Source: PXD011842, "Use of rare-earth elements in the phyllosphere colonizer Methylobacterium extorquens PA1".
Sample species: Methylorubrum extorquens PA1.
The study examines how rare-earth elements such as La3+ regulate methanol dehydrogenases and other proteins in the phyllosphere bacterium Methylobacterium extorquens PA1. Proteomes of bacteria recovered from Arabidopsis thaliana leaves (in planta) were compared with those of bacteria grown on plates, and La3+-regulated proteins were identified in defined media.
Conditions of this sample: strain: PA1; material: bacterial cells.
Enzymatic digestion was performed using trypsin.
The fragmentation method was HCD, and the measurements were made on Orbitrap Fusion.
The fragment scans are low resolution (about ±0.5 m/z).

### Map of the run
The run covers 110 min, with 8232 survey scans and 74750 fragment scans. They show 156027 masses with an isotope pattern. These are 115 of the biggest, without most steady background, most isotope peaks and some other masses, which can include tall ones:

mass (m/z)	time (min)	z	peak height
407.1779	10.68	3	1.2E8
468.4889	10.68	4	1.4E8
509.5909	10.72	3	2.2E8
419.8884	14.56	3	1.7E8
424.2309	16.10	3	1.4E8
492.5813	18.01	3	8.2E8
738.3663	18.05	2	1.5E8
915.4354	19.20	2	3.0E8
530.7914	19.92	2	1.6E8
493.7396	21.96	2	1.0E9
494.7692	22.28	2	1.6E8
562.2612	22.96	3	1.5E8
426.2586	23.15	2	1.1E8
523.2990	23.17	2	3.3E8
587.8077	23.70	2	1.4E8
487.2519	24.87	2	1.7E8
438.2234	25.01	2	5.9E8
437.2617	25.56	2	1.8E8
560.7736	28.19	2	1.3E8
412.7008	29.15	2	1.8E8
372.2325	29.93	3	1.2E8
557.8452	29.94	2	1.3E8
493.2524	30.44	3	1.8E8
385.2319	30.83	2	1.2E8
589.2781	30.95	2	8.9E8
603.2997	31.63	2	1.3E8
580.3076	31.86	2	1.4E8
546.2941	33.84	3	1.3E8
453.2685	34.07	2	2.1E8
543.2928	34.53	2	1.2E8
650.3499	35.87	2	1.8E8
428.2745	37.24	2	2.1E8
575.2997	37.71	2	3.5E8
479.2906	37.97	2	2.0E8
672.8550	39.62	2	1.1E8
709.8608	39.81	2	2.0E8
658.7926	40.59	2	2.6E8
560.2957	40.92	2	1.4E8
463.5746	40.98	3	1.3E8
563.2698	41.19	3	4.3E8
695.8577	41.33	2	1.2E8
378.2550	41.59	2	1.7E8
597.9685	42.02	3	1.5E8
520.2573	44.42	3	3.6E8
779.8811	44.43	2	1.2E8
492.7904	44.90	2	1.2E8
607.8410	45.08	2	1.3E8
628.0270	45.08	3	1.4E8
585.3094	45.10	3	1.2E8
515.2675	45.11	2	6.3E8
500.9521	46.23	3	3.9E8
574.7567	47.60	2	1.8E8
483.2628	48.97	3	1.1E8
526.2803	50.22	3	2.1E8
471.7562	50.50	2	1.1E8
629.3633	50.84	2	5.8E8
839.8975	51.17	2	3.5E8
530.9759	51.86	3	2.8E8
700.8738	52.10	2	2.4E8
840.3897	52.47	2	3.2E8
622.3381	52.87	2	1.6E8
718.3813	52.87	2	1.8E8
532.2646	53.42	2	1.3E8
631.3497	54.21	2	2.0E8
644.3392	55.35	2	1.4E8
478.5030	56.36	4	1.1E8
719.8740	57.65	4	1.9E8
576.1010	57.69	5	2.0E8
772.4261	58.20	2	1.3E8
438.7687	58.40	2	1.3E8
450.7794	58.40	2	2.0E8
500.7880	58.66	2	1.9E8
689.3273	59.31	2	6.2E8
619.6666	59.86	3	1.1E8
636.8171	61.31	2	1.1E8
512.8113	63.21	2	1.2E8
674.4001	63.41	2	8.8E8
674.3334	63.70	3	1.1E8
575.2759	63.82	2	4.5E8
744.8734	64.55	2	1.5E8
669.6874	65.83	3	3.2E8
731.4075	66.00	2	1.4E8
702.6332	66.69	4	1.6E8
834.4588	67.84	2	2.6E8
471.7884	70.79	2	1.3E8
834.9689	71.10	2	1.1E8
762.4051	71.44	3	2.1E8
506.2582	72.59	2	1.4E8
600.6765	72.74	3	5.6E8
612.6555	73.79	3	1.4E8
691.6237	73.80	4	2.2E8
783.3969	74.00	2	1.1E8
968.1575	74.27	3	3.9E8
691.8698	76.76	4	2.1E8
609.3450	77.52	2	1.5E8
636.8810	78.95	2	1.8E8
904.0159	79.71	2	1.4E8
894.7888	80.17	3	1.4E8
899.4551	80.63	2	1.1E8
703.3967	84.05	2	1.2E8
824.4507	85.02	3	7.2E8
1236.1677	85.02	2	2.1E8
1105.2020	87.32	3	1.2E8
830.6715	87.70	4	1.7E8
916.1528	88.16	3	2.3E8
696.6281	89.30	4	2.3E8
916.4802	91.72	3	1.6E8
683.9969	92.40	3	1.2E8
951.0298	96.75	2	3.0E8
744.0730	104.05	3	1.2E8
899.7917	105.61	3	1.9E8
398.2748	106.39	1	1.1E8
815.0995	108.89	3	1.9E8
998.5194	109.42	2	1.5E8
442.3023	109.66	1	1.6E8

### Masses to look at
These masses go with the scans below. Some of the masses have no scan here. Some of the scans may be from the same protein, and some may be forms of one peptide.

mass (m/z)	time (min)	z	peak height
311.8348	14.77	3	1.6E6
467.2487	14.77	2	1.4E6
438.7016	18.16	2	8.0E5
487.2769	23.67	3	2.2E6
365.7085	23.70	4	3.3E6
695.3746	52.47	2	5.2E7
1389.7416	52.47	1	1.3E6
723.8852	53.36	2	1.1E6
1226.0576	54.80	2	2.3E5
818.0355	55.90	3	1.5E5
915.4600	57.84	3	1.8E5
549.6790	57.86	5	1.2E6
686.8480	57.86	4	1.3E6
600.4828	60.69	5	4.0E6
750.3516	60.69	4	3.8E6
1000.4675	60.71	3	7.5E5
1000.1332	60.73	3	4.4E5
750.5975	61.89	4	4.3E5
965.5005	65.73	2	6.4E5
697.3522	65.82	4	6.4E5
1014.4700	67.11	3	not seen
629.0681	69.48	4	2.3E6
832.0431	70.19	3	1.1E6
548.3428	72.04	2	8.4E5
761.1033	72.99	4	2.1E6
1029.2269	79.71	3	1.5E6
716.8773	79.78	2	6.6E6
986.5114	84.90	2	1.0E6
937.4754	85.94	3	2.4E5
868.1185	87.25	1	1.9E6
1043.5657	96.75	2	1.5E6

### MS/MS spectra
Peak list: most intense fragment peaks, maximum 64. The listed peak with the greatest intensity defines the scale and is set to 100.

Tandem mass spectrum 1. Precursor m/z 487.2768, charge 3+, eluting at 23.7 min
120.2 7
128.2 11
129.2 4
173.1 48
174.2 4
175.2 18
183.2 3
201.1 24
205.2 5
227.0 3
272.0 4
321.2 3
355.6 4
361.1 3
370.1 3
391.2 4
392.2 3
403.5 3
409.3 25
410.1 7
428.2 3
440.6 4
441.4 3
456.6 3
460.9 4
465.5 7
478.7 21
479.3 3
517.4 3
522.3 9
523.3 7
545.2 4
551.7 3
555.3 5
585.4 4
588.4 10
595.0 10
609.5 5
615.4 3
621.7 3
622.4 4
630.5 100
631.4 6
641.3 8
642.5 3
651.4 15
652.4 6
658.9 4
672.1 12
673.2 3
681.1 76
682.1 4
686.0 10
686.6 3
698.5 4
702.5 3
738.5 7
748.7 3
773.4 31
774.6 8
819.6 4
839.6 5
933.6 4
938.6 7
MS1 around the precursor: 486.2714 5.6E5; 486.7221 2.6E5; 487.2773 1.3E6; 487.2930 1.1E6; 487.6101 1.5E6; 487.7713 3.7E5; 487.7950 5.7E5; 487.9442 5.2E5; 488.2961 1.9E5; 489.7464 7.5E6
Best match: VTAVRNPAELPHR (99%)
Protein: Glyceraldehyde-3-phosphate dehydrogenase (gapA, A0A1P8QU99, Methylorubrum extorquens)
Peak labels:
- a2+, 173.1
- y1+, 175.2
- b2+, 201.1
- b6++, 321.2
- y3+, 409.3
- y4+, 522.3
- y10++, 595.0
- y11++, 630.5
- b6+, 641.3
- b6+ isotope, 642.5
- y5+, 651.4
- y5+ isotope, 652.4
- y12-H2O++, 672.1
- y12++, 681.1
- b7+, 738.5
- y7+, 819.6
- y8+, 933.6
- b9+, 938.6

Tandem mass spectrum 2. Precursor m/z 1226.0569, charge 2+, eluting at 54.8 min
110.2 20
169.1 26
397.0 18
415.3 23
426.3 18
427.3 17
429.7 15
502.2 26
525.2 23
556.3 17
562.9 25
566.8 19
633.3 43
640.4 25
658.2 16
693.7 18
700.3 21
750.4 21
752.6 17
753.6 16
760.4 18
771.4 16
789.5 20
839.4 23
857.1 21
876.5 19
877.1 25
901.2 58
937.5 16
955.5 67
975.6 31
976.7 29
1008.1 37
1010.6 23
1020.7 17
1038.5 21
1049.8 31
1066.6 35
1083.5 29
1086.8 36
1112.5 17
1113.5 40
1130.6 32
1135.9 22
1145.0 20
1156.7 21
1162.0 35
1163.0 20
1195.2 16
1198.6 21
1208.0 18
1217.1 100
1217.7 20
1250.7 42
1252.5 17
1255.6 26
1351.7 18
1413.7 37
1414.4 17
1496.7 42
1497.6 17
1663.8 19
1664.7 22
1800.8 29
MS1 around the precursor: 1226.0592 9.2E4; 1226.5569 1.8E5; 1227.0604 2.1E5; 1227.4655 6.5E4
Best match: GFMTTIHSYTNDQPSLDQMHK (99%)
Protein: Glyceraldehyde-3-phosphate dehydrogenase (gapA, A0A1P8QU99, Methylorubrum extorquens)
Peak labels:
- immonium H, 110.2
- y3+, 415.3
- b6-H2O+, 633.3
- y5-H2O+, 640.4
- y5+, 658.2
- a7+, 760.4
- y6+, 771.4
- y15++, 901.2
- y8-H2O+, 937.5
- y8+, 955.5
- y17++, 1008.1
- b9+, 1038.5
- y9+, 1083.5
- y10+, 1198.6
- prec-H2O++, 1217.1
- y12+, 1413.7
- b13+, 1496.7
- b13+ isotope, 1497.6
- y14+, 1663.8
- y14+ isotope, 1664.7
- y15+, 1800.8

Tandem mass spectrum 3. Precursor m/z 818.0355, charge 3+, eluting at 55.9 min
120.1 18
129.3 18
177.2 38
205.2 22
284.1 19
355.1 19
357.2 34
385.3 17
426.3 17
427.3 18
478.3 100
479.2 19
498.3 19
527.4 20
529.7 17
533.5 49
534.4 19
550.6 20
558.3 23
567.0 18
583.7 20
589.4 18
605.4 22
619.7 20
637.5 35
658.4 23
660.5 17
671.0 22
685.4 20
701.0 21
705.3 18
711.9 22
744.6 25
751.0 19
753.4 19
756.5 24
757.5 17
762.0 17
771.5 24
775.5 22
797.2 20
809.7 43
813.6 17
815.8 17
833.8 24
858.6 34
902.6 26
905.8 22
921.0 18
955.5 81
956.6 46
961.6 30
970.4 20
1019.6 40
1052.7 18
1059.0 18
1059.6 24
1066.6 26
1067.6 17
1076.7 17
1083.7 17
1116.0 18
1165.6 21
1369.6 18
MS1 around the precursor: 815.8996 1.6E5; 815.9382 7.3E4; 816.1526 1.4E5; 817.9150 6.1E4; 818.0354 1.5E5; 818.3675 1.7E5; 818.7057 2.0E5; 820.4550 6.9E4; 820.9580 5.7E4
Compared with scan 2, this peptide measures about 0.99 Da heavier. Shared peaks include scan 2's y5+, y6+, y8+ and y9+.
Best match: GFMTTIHSYTN(deam)DQPSLDQMHK (60%)
Protein: Glyceraldehyde-3-phosphate dehydrogenase (gapA, A0A1P8QU99, Methylorubrum extorquens), if the peptide is right
Peak labels:
- immonium F, 120.1
- y1-H2O+, 129.3
- a2+, 177.2
- b2+, 205.2
- y8++, 478.3
- y5+, 658.4
- b12++, 685.4
- y6-H2O+, 753.4
- y6+, 771.5
- y7+, 858.6
- y8+, 955.5
- y8+ isotope, 956.6
- b18++, 1019.6
- y18++, 1059.0
- y9-NH3+, 1066.6
- y9-NH3+ isotope, 1067.6
- y9+, 1083.7
- b12+, 1369.6

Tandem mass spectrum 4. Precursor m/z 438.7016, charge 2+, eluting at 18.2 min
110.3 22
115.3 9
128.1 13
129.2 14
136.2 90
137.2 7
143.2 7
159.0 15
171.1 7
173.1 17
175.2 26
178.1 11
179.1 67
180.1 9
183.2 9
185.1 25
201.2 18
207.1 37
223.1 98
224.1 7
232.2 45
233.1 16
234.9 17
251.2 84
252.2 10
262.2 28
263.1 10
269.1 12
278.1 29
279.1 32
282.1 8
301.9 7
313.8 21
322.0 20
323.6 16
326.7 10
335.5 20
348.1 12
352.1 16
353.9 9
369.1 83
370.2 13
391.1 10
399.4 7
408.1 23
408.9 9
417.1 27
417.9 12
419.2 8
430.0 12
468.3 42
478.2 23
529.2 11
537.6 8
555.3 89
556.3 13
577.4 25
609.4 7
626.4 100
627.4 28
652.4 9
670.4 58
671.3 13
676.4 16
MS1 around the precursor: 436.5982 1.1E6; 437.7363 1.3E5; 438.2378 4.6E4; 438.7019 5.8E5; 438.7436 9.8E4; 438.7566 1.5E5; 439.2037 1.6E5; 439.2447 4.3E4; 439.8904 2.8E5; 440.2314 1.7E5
Best match: (carb)-YDSVHGR (90%)
Protein: Glyceraldehyde-3-phosphate dehydrogenase (gapA, A0A1P8QU99, Methylorubrum extorquens)
Peak labels:
- immonium Y, 136.2
- y1+, 175.2
- a1+, 179.1
- b1+, 207.1
- y2+, 232.2
- y4++, 234.9
- y3+, 369.1
- y3+ isotope, 370.2
- b3-H2O+, 391.1
- prec-H2O++, 430.0
- y4+, 468.3
- y5+, 555.3
- y5+ isotope, 556.3
- y6-H2O+, 652.4
- y6+, 670.4
- y6+ isotope, 671.3

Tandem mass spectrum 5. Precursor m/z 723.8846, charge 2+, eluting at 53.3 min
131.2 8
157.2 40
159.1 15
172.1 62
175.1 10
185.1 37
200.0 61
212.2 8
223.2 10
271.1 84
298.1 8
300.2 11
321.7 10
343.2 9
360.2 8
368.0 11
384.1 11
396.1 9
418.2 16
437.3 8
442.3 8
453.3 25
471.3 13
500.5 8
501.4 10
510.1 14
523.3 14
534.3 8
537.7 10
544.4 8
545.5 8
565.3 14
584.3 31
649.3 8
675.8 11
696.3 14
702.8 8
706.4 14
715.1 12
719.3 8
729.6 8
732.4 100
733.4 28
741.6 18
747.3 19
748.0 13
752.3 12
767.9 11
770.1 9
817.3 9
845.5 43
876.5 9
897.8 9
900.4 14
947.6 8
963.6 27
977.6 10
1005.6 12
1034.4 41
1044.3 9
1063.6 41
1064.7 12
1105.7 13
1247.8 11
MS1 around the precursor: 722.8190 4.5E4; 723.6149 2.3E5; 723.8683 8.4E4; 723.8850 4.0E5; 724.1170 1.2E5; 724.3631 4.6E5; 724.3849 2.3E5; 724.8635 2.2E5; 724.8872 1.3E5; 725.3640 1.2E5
Best match: (cam)-AAALSMIPTSTGAAK (65%)
Protein: Glyceraldehyde-3-phosphate dehydrogenase (gapA, A0A1P8QU99, Methylorubrum extorquens), if the peptide is right
Peak labels:
- a2+, 172.1
- b2+, 200.0
- b3+, 271.1
- b4+, 384.1
- b5-H2O+, 453.3
- b5+, 471.3
- y6+, 534.3
- b6-H2O+, 584.3
- prec-H2O++, 715.1
- y8+, 732.4
- y8+ isotope, 733.4
- y9+, 845.5
- y11+, 1063.6
- y11+ isotope, 1064.7
- y13+, 1247.8

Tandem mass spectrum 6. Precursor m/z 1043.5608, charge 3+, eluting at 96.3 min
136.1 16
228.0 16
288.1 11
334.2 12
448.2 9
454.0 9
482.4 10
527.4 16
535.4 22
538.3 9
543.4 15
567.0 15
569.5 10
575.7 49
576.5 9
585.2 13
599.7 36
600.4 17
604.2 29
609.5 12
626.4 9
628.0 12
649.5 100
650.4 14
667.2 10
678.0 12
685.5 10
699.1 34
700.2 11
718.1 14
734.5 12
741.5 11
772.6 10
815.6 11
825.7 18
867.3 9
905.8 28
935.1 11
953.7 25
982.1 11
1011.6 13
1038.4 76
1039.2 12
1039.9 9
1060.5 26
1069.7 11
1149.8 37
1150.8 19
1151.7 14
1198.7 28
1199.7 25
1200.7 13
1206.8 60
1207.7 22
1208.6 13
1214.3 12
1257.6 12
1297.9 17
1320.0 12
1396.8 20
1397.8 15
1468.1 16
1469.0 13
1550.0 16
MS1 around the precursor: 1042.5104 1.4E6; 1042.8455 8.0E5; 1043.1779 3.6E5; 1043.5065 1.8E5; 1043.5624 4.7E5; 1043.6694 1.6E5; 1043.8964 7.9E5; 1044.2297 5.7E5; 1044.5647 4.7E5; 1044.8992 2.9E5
Best match: (carb)-AIVEAGRTDIEVVAINDLGPVETNAHLLR (70%)
Protein: Glyceraldehyde-3-phosphate dehydrogenase (gapA, A0A1P8QU99, Methylorubrum extorquens), if the peptide is right
Peak labels:
- y2+, 288.1
- b5+, 527.4
- b10++, 535.4
- y4+, 538.3
- y10++, 575.7
- b11++, 599.7
- y11++, 604.2
- y5+, 609.5
- b12++, 649.5
- b13++, 699.1
- y13++, 718.1
- b14++, 734.5
- y16++, 867.3
- b17++, 905.8
- y26+++, 935.1
- y8+, 953.7
- b10+, 1069.7
- y10+, 1149.8
- y10+ isotope, 1150.8
- b11+, 1198.7
- b11+ isotope, 1199.7
- y11+, 1206.8
- y11+ isotope, 1207.7
- b12+, 1297.9
- y12+, 1320.0
- b13+, 1396.8
- b13+ isotope, 1397.8

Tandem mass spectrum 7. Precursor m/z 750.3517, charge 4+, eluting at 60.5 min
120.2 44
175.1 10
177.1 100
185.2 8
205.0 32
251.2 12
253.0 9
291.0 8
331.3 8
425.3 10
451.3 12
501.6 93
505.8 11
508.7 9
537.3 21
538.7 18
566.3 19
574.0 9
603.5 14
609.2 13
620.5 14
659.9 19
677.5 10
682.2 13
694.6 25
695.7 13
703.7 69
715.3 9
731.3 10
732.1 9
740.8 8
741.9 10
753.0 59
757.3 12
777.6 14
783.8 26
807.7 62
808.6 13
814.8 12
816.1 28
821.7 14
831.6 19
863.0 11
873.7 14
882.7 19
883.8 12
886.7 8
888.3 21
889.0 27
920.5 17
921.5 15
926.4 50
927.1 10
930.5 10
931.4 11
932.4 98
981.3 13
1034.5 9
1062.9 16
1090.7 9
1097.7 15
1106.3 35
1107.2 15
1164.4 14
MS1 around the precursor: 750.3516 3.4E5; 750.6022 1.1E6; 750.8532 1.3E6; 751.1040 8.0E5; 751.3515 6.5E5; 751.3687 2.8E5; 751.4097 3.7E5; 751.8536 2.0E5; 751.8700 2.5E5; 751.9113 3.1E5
Best match: GFMTTIHSYTNDQPSLDQMHKDLYR (99%)
Protein: Glyceraldehyde-3-phosphate dehydrogenase (gapA, A0A1P8QU99, Methylorubrum extorquens)
Peak labels:
- immonium F, 120.2
- y1+, 175.1
- a2+, 177.1
- b2+, 205.0
- y3+, 451.3
- y4+, 566.3
- y9++, 603.5
- y10++, 659.9
- y5-NH3+, 677.5
- y5+, 694.6
- y5+ isotope, 695.7
- y11++, 703.7
- y13++, 816.1
- y6+, 831.6
- y14++, 873.7
- y15++, 930.5
- y23+++, 932.4
- y16++ or y24+++, 981.3
- y17++, 1062.9
- y8+, 1090.7
- y18++, 1106.3

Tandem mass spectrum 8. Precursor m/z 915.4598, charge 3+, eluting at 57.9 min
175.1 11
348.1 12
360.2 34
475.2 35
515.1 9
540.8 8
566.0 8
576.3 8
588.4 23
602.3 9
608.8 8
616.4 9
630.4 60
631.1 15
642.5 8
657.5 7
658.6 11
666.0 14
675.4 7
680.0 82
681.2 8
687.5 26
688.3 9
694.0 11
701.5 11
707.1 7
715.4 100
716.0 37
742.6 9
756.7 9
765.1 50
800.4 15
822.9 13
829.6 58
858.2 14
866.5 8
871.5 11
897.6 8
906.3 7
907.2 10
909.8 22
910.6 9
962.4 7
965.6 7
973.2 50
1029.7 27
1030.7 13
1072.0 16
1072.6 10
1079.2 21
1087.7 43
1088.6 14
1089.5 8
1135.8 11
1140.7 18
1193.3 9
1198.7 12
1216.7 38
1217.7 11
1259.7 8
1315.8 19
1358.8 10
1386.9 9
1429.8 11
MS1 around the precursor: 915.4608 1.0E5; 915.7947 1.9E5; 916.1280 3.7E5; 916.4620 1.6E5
Best match: YDSVHGRFPAEVAVEGDDIVIN(deam)GKR (98%)
Protein: Glyceraldehyde-3-phosphate dehydrogenase (gapA, A0A1P8QU99, Methylorubrum extorquens)
Peak labels:
- y1+, 175.1
- b3-H2O+, 348.1
- y3+, 360.2
- y4+, 475.2
- b10++, 566.0
- y5+, 588.4
- b5+, 602.3
- y11++, 608.8
- b11++, 630.4
- y12++, 658.6
- b12++, 680.0
- y6+, 687.5
- y6+ isotope, 688.3
- y13++, 694.0
- b13++ or y20+++, 715.4
- b14++, 765.1
- y7+, 800.4
- y23+++, 822.9
- b15++, 829.6
- b16++, 858.2
- y8-H2O+, 897.6
- b17-H2O++, 906.3
- prec-H2O+++, 909.8
- b8+, 962.4
- y18++, 965.6
- b18++, 973.2
- b19++, 1029.7
- y9+, 1030.7
- y20++, 1072.0
- b20++, 1079.2
- y10+, 1087.7
- y10+ isotope, 1088.6
- b21++, 1135.8
- y21++, 1140.7
- b22++, 1193.3
- y11-H2O+, 1198.7
- y11+, 1216.7
- y11+ isotope, 1217.7
- b11+, 1259.7
- y12+, 1315.8
- b12+, 1358.8
- y13+, 1386.9
- b13+, 1429.8

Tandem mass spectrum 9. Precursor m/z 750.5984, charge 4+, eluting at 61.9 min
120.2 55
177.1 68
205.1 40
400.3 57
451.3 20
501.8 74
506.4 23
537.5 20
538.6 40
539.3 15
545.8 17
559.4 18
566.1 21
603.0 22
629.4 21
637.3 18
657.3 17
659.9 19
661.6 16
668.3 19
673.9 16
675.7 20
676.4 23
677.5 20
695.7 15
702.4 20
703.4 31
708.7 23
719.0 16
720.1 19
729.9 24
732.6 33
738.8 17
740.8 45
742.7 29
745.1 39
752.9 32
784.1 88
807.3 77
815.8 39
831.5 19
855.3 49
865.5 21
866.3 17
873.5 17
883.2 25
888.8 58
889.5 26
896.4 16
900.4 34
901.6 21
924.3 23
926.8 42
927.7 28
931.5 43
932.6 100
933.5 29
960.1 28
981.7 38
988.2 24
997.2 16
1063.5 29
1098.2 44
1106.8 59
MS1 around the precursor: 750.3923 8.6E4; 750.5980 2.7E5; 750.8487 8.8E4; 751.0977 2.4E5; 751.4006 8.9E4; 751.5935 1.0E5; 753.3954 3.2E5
Relative to scan 7, the neutral mass is about 0.99 Da heavier. Shared peaks include scan 7's y3+, y4+, y6+, y10++, y13++, y14++, y18++ and y23+++.
Best match: GFMTTIHSYTN(deam)DQPSLDQMHKDLYR (90%)
Protein: Glyceraldehyde-3-phosphate dehydrogenase (gapA, A0A1P8QU99, Methylorubrum extorquens)
Peak labels:
- immonium F, 120.2
- a2+, 177.1
- b2+, 205.1
- y3+, 451.3
- y12+++, 501.8
- y8++, 545.8
- y4+, 566.1
- y10++, 659.9
- y5-H2O+ or b12-H2O++, 676.4
- y19+++, 784.1
- y13++, 815.8
- y6+, 831.5
- y21+++, 855.3
- y14++, 873.5
- y23+++, 932.6
- y16++ or y24+++, 981.7
- y18++, 1106.8

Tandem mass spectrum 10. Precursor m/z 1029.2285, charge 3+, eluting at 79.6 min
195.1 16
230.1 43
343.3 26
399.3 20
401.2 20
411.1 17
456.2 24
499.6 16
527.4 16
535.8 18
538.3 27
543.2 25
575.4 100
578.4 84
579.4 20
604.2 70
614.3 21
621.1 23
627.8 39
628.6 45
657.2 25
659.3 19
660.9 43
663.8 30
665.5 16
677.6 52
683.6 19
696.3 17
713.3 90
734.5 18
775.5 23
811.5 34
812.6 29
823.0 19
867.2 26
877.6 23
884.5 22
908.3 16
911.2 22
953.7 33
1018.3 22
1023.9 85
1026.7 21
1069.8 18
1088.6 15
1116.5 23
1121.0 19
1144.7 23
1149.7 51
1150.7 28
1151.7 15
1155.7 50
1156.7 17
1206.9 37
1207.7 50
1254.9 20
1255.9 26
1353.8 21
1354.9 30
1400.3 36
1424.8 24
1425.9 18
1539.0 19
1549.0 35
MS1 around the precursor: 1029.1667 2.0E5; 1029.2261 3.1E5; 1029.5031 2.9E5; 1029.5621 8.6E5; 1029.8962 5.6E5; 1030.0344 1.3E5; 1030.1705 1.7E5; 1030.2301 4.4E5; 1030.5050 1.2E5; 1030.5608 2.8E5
Best match: AIVEAGRTDIEVVAINDLGPVETNAHLLR (90%)
Protein: Glyceraldehyde-3-phosphate dehydrogenase (gapA, A0A1P8QU99, Methylorubrum extorquens)
Peak labels:
- y3+, 401.2
- y4+, 538.3
- y10++, 575.4
- b11++ or y16+++, 578.4
- y11++, 604.2
- b12++, 627.8
- b13++, 677.6
- b14++, 713.3
- y16++, 867.2
- y8+, 953.7
- b10+, 1026.7
- y21++, 1144.7
- y10+, 1149.7
- y10+ isotope, 1150.7
- b11+, 1155.7
- b11+ isotope, 1156.7
- y11+, 1206.9
- b12+, 1254.9
- b13+, 1353.8
- b14+, 1424.8
- b14+ isotope, 1425.9
- y14+, 1549.0

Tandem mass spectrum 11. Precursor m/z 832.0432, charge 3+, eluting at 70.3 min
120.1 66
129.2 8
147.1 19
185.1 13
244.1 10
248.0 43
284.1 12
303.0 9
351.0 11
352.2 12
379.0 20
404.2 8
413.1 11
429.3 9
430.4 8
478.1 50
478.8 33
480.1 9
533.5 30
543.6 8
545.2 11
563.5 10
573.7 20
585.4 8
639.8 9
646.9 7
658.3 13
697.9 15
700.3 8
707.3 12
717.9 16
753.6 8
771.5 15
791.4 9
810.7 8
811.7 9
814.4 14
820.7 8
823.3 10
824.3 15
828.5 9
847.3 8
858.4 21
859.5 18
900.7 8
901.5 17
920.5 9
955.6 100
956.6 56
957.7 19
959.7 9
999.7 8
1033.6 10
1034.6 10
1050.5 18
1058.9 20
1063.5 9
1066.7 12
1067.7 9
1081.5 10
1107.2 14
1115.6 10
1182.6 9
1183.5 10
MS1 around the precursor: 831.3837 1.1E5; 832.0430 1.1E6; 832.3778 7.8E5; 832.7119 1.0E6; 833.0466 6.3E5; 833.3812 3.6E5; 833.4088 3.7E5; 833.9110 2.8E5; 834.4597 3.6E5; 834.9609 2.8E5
Compared with scan 2, this peptide measures about 43.01 Da heavier. The peaks in common include scan 2's y5+, y6+ and y8+. Shifted by that mass: scan 2's b9+ to 1081.5.
Best match: (carb)-GFMTTIHSYTNDQPSLDQMHK (80%)
Protein: Glyceraldehyde-3-phosphate dehydrogenase (gapA, A0A1P8QU99, Methylorubrum extorquens), if the peptide is right
Peak labels:
- immonium F, 120.1
- y1-H2O+, 129.2
- y1+, 147.1
- b2+, 248.0
- y2+, 284.1
- b3+, 379.0
- y8++, 478.1
- b4+, 480.1
- b11-H2O++, 639.8
- y5+, 658.3
- y12++, 707.3
- y6+, 771.5
- y7+, 858.4
- y8+, 955.6
- y8+ isotope, 956.6
- y18++, 1058.9
- b9-H2O+, 1063.5
- b9+, 1081.5
- b10+, 1182.6

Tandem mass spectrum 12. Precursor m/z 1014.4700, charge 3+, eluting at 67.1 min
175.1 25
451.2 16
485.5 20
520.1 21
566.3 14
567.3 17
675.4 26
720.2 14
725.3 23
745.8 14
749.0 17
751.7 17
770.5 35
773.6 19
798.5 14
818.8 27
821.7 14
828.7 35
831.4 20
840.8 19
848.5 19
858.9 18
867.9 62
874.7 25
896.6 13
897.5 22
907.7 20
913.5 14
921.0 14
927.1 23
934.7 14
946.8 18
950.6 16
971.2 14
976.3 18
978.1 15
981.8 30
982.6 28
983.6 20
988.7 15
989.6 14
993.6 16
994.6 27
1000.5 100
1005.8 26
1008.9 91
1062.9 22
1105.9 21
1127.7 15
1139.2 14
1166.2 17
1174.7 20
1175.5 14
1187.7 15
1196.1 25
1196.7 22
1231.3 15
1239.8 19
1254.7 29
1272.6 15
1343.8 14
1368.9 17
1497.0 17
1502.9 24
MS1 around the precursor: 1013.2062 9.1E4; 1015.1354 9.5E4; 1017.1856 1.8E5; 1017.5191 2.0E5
Best match: no reliable match

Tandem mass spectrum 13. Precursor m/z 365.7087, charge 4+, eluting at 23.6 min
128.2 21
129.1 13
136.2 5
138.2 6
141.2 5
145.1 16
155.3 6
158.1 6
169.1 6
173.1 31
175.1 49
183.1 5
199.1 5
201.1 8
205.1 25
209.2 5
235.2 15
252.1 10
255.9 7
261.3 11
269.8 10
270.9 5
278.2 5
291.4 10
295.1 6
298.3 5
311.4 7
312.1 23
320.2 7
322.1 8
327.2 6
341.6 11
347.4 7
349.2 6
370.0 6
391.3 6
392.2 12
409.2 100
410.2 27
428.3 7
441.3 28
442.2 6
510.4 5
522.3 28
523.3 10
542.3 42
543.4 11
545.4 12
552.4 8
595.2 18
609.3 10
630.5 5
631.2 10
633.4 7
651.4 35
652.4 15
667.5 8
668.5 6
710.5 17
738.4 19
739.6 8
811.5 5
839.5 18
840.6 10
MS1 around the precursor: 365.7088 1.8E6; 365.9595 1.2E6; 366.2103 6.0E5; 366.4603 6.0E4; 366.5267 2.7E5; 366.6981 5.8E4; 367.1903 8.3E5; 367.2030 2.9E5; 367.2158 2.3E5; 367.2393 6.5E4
Same neutral mass as scan 1, at another charge and at about the same time. Shared peaks include scan 1's b2+, b7+, y1+, y3+, y4+, y5+, y10++ and y11++.
Best match: VTAVRNPAELPHR (99%)
Protein: Glyceraldehyde-3-phosphate dehydrogenase (gapA, A0A1P8QU99, Methylorubrum extorquens)
Peak labels:
- y1-NH3+, 158.1
- a2+, 173.1
- y1+, 175.1
- b2-H2O+, 183.1
- b2+, 201.1
- y3++, 205.1
- y2-NH3+, 295.1
- y3-NH3+, 392.2
- y3+, 409.2
- y4+, 522.3
- y4+ isotope, 523.3
- y9++, 545.4
- y10++, 595.2
- y11++, 630.5
- y5-H2O+, 633.4
- y5+, 651.4
- y5+ isotope, 652.4
- b7+, 738.4
- b7+ isotope, 739.6

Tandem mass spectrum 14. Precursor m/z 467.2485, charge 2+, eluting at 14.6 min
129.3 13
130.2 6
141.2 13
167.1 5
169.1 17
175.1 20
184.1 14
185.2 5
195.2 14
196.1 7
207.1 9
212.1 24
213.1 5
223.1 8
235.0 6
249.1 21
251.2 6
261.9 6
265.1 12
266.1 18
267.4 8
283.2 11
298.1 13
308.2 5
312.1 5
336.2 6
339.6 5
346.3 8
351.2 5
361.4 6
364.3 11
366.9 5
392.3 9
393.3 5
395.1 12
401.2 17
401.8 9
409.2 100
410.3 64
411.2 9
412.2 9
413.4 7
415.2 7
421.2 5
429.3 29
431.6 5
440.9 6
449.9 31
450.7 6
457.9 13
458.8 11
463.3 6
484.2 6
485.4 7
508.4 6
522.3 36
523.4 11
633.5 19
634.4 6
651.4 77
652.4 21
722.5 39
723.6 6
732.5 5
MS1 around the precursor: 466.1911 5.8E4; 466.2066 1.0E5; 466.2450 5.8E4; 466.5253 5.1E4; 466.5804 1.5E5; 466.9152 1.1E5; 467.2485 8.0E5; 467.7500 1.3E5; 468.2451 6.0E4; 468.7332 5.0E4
Compared with scan 13, this peptide measures about 526.32 Da lighter. Shared peaks include that scan's y1+, y3+, y4+ and y5+. Shifted by that mass: that scan's b7+ to 212.1 (b2+ here).
Best match: NPAELPHR (99%)
Protein: Glyceraldehyde-3-phosphate dehydrogenase (gapA, A0A1P8QU99, Methylorubrum extorquens)
Peak labels:
- y1+, 175.1
- a2+, 184.1
- b2+, 212.1
- b3-H2O+, 265.1
- b3-NH3+, 266.1
- b3+, 283.2
- y2+, 312.1
- b4-NH3+, 395.1
- y3+, 409.2
- b4+, 412.2
- y4+, 522.3
- y4+ isotope, 523.4
- y5+, 651.4
- y5+ isotope, 652.4
- y6+, 722.5
- y6+ isotope, 723.6

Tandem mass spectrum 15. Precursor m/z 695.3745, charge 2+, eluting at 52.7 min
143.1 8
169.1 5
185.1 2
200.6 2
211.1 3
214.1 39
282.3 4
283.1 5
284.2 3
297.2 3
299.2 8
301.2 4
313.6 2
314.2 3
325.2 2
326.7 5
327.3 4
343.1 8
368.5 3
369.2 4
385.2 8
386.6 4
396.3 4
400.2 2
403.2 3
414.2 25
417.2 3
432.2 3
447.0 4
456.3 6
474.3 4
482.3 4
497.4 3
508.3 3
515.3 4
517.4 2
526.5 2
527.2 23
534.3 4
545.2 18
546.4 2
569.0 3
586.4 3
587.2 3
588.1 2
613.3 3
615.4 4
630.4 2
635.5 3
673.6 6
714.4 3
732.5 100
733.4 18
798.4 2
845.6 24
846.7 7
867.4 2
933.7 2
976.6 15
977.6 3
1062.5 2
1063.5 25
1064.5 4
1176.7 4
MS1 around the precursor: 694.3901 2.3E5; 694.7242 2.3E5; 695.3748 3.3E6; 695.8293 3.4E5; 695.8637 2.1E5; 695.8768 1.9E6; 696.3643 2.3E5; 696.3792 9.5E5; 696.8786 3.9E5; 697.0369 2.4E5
Best match: AAALSMIPTSTGAAK (99%)
Protein: Glyceraldehyde-3-phosphate dehydrogenase (gapA, A0A1P8QU99, Methylorubrum extorquens)
Peak labels:
- b2+, 143.1
- b3+, 214.1
- a4+, 299.2
- b4+, 327.3
- b5-H2O+, 396.3
- b5+, 414.2
- b6-H2O+, 527.2
- y6+, 534.3
- b6+, 545.2
- b6+ isotope, 546.4
- a7+, 630.4
- y7+, 635.5
- y8-H2O+, 714.4
- y8+, 732.5
- y8+ isotope, 733.4
- y9+, 845.6
- y9+ isotope, 846.7
- y10+, 976.6
- y10+ isotope, 977.6
- y11+, 1063.5
- y11+ isotope, 1064.5
- y12+, 1176.7

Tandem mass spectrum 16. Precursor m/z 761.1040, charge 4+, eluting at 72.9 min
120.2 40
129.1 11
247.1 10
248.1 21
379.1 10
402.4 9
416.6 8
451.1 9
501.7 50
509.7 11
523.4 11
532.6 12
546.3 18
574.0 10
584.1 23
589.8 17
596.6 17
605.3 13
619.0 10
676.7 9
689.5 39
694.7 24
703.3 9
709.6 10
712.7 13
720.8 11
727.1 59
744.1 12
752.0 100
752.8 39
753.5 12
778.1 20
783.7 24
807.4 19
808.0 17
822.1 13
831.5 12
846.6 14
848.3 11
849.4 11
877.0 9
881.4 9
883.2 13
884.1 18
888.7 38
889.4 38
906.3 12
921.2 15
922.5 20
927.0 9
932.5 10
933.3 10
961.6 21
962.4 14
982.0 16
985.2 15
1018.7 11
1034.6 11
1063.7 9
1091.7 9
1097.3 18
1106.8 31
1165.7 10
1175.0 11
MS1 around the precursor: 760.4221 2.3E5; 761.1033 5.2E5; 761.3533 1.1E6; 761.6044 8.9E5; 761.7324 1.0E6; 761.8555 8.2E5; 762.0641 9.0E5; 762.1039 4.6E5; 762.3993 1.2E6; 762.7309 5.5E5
Best match: (carb)-GFMTTIHSYTNDQPSLDQMHKDLYR (35%)
Protein: Glyceraldehyde-3-phosphate dehydrogenase (gapA, A0A1P8QU99, Methylorubrum extorquens), if the peptide is right
Peak labels:
- immonium F, 120.2
- b2+, 248.1
- b7++ or y6++, 416.6
- y12+++, 501.7
- y5+ or b6+, 694.7
- y12++, 752.0
- y19+++ or b20+++, 783.7
- b7+ or y6+, 831.5
- y22+++, 888.7
- y23+++, 932.5
- b9-H2O+, 1063.7
- b19-H2O++ or y18-H2O++, 1097.3
- y19++ or b20++, 1175.0

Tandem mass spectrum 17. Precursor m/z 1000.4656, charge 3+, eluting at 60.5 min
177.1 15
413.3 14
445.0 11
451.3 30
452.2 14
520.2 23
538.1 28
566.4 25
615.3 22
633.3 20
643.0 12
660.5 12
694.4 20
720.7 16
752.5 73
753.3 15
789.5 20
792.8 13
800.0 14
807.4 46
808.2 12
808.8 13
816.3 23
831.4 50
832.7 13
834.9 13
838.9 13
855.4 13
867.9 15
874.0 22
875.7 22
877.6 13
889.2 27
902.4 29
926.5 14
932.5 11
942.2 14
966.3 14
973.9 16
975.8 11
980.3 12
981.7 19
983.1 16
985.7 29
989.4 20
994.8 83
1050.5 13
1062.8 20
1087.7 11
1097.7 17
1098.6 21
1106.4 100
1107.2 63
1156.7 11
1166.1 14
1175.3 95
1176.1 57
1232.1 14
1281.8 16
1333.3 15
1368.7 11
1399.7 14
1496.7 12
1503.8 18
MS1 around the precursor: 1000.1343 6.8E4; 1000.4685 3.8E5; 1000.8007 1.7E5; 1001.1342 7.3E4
The same neutral mass as scan 9, at another charge. A modification may sit on another residue here, which would move the fragments between the two sites. Recurring here: scan 9's y3+, y4+, y6+, y13++, y18++ and y21+++.
Best match: GFMTTIHSYTNDQPSLDQ(deam)MHKDLYR (90%)
Protein: Glyceraldehyde-3-phosphate dehydrogenase (gapA, A0A1P8QU99, Methylorubrum extorquens)
Peak labels:
- a2+, 177.1
- y3+, 451.3
- b5-H2O+ or b9++, 520.2
- b5+, 538.1
- y4+, 566.4
- b6-H2O+, 633.3
- y10++, 660.5
- y5+, 694.4
- y12++, 752.5
- y13-H2O++, 807.4
- y13++, 816.3
- y6+, 831.4
- y21+++, 855.4
- y14++, 874.0
- y16++ or y24+++, 981.7
- prec-H2O+++, 994.8
- y18-H2O++, 1097.7
- y18++, 1106.4
- y19++, 1175.3
- b12+, 1368.7
- b13+, 1496.7
- y12+, 1503.8

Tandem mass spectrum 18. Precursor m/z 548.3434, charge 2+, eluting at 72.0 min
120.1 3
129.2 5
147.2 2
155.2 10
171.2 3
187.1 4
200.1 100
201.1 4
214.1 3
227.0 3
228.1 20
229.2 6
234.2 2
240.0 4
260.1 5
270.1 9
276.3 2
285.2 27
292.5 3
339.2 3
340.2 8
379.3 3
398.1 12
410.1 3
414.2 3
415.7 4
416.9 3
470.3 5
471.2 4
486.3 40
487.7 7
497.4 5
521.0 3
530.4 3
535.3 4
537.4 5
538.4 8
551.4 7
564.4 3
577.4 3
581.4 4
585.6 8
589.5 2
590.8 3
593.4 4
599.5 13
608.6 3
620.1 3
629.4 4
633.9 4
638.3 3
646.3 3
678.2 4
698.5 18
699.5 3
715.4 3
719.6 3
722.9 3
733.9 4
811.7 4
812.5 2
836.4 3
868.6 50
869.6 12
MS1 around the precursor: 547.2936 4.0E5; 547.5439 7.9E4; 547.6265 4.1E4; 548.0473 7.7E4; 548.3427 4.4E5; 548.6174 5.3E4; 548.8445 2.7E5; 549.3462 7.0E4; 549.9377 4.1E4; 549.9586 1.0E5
Best match: (cam)-AVGLVLPELK (70%)
Protein: Glyceraldehyde-3-phosphate dehydrogenase (gapA, A0A1P8QU99, Methylorubrum extorquens), if the peptide is right
Peak labels:
- y1+, 147.2
- a2+, 200.1
- b2+, 228.1
- y2+, 260.1
- b3+, 285.2
- b4+, 398.1
- y4+, 486.3
- b5+, 497.4
- y5-H2O+, 581.4
- y5+, 599.5
- y6+, 698.5
- y6+ isotope, 699.5
- y7+, 811.7
- y7+ isotope, 812.5
- b8+, 836.4
- y8+, 868.6
- y8+ isotope, 869.6

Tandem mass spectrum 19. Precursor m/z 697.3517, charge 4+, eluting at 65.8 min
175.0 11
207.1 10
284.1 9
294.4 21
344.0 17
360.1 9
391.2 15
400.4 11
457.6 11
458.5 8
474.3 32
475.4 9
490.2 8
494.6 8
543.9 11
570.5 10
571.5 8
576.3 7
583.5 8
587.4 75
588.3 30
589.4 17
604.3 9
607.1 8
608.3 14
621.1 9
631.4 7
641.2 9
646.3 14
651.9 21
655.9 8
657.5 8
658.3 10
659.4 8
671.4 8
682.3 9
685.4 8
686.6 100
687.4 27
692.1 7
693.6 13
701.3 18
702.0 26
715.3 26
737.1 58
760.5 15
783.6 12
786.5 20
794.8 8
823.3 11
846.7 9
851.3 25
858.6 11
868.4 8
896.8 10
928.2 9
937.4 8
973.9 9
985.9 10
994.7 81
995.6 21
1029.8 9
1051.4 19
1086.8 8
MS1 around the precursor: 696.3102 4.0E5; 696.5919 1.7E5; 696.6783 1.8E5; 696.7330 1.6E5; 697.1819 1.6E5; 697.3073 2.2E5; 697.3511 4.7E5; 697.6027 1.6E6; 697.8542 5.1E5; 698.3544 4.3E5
Against scan 8, the neutral mass is about 42.02 Da heavier. Recurring here: that scan's y1+, y3+, y11++, y12++ and y13++. Shifted by that mass, divided by the ion's charge: scan 8's b14++ to 786.5.
Best match: (carb)-YDSVHGRFPAEVAVEGDDIVINGKR (90%)
Protein: Glyceraldehyde-3-phosphate dehydrogenase (gapA, A0A1P8QU99, Methylorubrum extorquens)
Peak labels:
- y1+, 175.0
- b1+, 207.1
- y5++, 294.4
- y3+, 360.1
- b3-H2O+, 391.2
- y7++, 400.4
- y4+, 474.3
- y4+ isotope, 475.4
- b4-H2O+, 490.2
- y10++, 543.9
- y5+, 587.4
- y5+ isotope, 588.3
- y11++, 608.3
- b11++, 651.9
- y12++, 658.3
- y6+, 686.6
- y6+ isotope, 687.4
- y13++, 693.6
- b12++ or b19+++, 701.3
- b13++, 737.1
- y21+++, 760.5
- b14++, 786.5
- b15++, 851.3
- b7+, 858.6
- b17++, 937.4
- b18++, 994.7
- y9+, 1029.8
- b19++, 1051.4
- y10+, 1086.8

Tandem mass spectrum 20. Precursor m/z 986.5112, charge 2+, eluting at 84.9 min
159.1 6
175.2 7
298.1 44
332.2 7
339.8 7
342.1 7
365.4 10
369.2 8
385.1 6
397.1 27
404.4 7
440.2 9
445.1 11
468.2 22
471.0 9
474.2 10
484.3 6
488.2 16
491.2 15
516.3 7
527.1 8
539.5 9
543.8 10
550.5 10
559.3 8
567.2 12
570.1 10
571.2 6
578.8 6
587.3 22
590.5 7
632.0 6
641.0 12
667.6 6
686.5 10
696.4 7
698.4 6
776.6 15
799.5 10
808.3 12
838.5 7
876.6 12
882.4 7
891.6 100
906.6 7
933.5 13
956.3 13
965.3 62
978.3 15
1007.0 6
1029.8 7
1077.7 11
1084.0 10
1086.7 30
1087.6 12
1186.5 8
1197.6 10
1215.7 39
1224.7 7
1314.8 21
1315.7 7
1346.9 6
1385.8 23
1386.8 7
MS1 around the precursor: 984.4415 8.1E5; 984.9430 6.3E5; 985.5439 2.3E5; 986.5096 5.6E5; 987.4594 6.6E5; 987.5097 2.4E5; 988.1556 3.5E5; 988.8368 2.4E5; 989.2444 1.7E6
Against scan 19, the neutral mass is about 814.37 Da lighter. Recurring here: scan 19's y1+, y4+, y6+, y9+, y10+ and y10++.
Best match: (carb)-FPAEVAVEGDDIVINGKR (85%)
Protein: Glyceraldehyde-3-phosphate dehydrogenase (gapA, A0A1P8QU99, Methylorubrum extorquens)
Peak labels:
- y1+, 175.2
- y4+, 474.2
- b4+, 488.2
- y10++, 543.8
- a5+, 559.3
- b5+ or y5+, 587.3
- y6+, 686.5
- y7+, 799.5
- y17++, 891.6
- y9+, 1029.8
- y10+, 1086.7
- y10+ isotope, 1087.6
- y11+, 1215.7
- y12+, 1314.8
- y12+ isotope, 1315.7
- y13+ or b13+, 1385.8

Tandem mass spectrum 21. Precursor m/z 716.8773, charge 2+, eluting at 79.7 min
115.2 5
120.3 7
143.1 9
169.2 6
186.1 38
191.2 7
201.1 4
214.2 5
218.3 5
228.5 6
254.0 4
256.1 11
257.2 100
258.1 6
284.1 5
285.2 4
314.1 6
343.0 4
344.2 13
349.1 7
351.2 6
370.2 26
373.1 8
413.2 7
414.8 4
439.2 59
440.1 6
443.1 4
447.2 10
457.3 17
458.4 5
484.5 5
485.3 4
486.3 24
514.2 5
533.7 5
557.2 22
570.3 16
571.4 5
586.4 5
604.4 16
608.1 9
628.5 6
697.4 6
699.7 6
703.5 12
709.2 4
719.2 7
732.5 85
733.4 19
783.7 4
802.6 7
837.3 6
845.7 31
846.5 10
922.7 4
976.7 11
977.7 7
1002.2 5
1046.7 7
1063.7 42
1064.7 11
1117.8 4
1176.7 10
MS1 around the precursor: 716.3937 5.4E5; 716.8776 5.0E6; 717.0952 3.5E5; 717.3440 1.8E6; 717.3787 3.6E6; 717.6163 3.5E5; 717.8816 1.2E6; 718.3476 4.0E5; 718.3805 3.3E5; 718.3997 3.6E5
Compared with scan 15, this peptide measures about 43.01 Da heavier. The peaks in common include scan 15's y8+, y9+, y10+, y11+ and y12+. Shifted by that mass: that scan's b2+ to 186.1, b3+ to 257.2, b4+ to 370.2, b5+ to 457.3.
Best match: (carb)-AAALSMIPTSTGAAK (90%)
Protein: Glyceraldehyde-3-phosphate dehydrogenase (gapA, A0A1P8QU99, Methylorubrum extorquens)
Peak labels:
- b1+, 115.2
- b2+, 186.1
- y2-NH3+, 201.1
- y2+, 218.3
- b3+, 257.2
- b4+, 370.2
- b5-H2O+, 439.2
- b5-H2O+ isotope, 440.1
- y5+, 447.2
- b5+, 457.3
- b5+ isotope, 458.4
- b6-H2O+, 570.3
- b6-H2O+ isotope, 571.4
- y8+, 732.5
- y8+ isotope, 733.4
- y9+, 845.7
- y9+ isotope, 846.5
- y10+, 976.7
- y10+ isotope, 977.7
- y11-NH3+, 1046.7
- y11+, 1063.7
- y11+ isotope, 1064.7
- y12+, 1176.7

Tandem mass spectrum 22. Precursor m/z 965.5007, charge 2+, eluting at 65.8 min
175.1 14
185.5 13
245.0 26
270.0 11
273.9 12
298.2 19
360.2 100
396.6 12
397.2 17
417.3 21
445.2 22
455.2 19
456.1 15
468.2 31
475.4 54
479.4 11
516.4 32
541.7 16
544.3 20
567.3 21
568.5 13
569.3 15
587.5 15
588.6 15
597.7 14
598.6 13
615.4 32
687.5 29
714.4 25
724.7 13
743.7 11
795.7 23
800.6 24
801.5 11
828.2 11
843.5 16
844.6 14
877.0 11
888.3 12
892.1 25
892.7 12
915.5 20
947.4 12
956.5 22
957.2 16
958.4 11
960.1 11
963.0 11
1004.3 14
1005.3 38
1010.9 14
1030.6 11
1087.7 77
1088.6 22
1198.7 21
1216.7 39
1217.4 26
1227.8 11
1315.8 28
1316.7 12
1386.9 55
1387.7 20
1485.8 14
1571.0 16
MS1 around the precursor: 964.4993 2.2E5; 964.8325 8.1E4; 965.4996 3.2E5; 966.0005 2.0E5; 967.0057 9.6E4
Relative to scan 8, this peptide measures about 814.37 Da lighter. The peaks in common include that scan's y4+, y6+, y7+, y9+, y10+, y11+, y12+ and y13+. Shifted by that mass: that scan's b11+ to 445.2 (b4+ here), b12+ to 544.3 (b5+ here), b13+ to 615.4 (b6+ here).
Best match: FPAEVAVEGDDIVIN(deam)GKR (98%)
Protein: Glyceraldehyde-3-phosphate dehydrogenase (gapA, A0A1P8QU99, Methylorubrum extorquens)
Peak labels:
- y1+, 175.1
- b3-H2O+, 298.2
- y3+, 360.2
- a4+, 417.3
- b4+, 445.2
- y4+, 475.4
- b5+, 544.3
- a6+, 587.5
- b6+, 615.4
- y6+, 687.5
- b7+, 714.4
- y14++, 743.7
- y7+, 800.6
- y7+ isotope, 801.5
- b8+, 843.5
- y17++, 892.1
- y8+, 915.5
- prec-H2O++, 956.5
- y9+, 1030.6
- y10+, 1087.7
- y10+ isotope, 1088.6
- y11+, 1216.7
- y12+, 1315.8
- y12+ isotope, 1316.7
- y13+, 1386.9
- y13+ isotope, 1387.7
- y14+, 1485.8

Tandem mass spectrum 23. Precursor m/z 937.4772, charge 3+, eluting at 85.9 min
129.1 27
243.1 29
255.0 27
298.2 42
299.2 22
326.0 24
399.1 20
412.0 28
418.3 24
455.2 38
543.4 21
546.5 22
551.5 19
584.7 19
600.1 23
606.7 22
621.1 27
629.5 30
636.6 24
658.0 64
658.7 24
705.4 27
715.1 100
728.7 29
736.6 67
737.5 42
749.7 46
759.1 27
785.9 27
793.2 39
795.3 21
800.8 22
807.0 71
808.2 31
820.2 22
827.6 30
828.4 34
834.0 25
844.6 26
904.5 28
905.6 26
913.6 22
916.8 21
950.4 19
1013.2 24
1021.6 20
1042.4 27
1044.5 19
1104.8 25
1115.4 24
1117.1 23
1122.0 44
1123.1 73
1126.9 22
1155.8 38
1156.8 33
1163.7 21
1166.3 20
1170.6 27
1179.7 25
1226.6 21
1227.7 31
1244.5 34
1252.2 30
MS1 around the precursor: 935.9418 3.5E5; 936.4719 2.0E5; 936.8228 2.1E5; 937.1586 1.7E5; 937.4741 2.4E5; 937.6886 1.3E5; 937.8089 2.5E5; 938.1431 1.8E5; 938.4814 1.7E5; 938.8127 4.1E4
Best match: not identified

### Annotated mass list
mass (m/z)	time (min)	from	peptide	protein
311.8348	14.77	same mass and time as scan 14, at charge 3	NPAELPHR	gapA
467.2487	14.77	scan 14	NPAELPHR	gapA
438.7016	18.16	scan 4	(carb)-YDSVHGR	gapA
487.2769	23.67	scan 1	VTAVRNPAELPHR	gapA
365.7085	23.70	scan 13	VTAVRNPAELPHR	gapA
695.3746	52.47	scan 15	AAALSMIPTSTGAAK	gapA
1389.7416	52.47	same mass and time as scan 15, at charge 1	AAALSMIPTSTGAAK	gapA
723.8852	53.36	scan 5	(cam)-AAALSMIPTSTGAAK (uncertain)	gapA, if the peptide is right
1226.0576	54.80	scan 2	GFMTTIHSYTNDQPSLDQMHK	gapA
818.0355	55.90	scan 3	GFMTTIHSYTN(deam)DQPSLDQMHK (uncertain)	gapA, if the peptide is right
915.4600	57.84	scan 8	YDSVHGRFPAEVAVEGDDIVIN(deam)GKR	gapA
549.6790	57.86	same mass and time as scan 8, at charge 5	YDSVHGRFPAEVAVEGDDIVIN(deam)GKR	gapA
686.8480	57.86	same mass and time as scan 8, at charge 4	YDSVHGRFPAEVAVEGDDIVIN(deam)GKR	gapA
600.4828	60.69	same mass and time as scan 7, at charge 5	GFMTTIHSYTNDQPSLDQMHKDLYR	gapA
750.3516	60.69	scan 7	GFMTTIHSYTNDQPSLDQMHKDLYR	gapA
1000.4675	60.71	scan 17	GFMTTIHSYTNDQPSLDQ(deam)MHKDLYR	gapA
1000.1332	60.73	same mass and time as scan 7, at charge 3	GFMTTIHSYTNDQPSLDQMHKDLYR	gapA
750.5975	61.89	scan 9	GFMTTIHSYTN(deam)DQPSLDQMHKDLYR	gapA
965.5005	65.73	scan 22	FPAEVAVEGDDIVIN(deam)GKR	gapA
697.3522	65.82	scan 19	(carb)-YDSVHGRFPAEVAVEGDDIVINGKR	gapA
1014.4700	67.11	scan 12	unlabelled	-
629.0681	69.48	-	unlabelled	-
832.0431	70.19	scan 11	(carb)-GFMTTIHSYTNDQPSLDQMHK (uncertain)	gapA, if the peptide is right
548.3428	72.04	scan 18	(cam)-AVGLVLPELK (uncertain)	gapA, if the peptide is right
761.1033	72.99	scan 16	(carb)-GFMTTIHSYTNDQPSLDQMHKDLYR (only a guess)	gapA, if the peptide is right
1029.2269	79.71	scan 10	AIVEAGRTDIEVVAINDLGPVETNAHLLR	gapA
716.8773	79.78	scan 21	(carb)-AAALSMIPTSTGAAK	gapA
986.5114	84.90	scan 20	(carb)-FPAEVAVEGDDIVINGKR	gapA
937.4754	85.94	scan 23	unlabelled	-
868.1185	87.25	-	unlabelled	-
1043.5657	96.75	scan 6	(carb)-AIVEAGRTDIEVVAINDLGPVETNAHLLR (uncertain)	gapA, if the peptide is right

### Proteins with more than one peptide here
- Scans 1, 2, 4, 7, 8, 9, 10, 13, 14, 15, 17, 19, 20, 21 and 22: 9 peptides of Glyceraldehyde-3-phosphate dehydrogenase (gapA, A0A1P8QU99, Methylorubrum extorquens). These scans cover residues 20-73, 76-88, 174-198 and 201-215 of its 335 residues. Scans 3, 5, 6, 11, 16 and 18 may belong here too.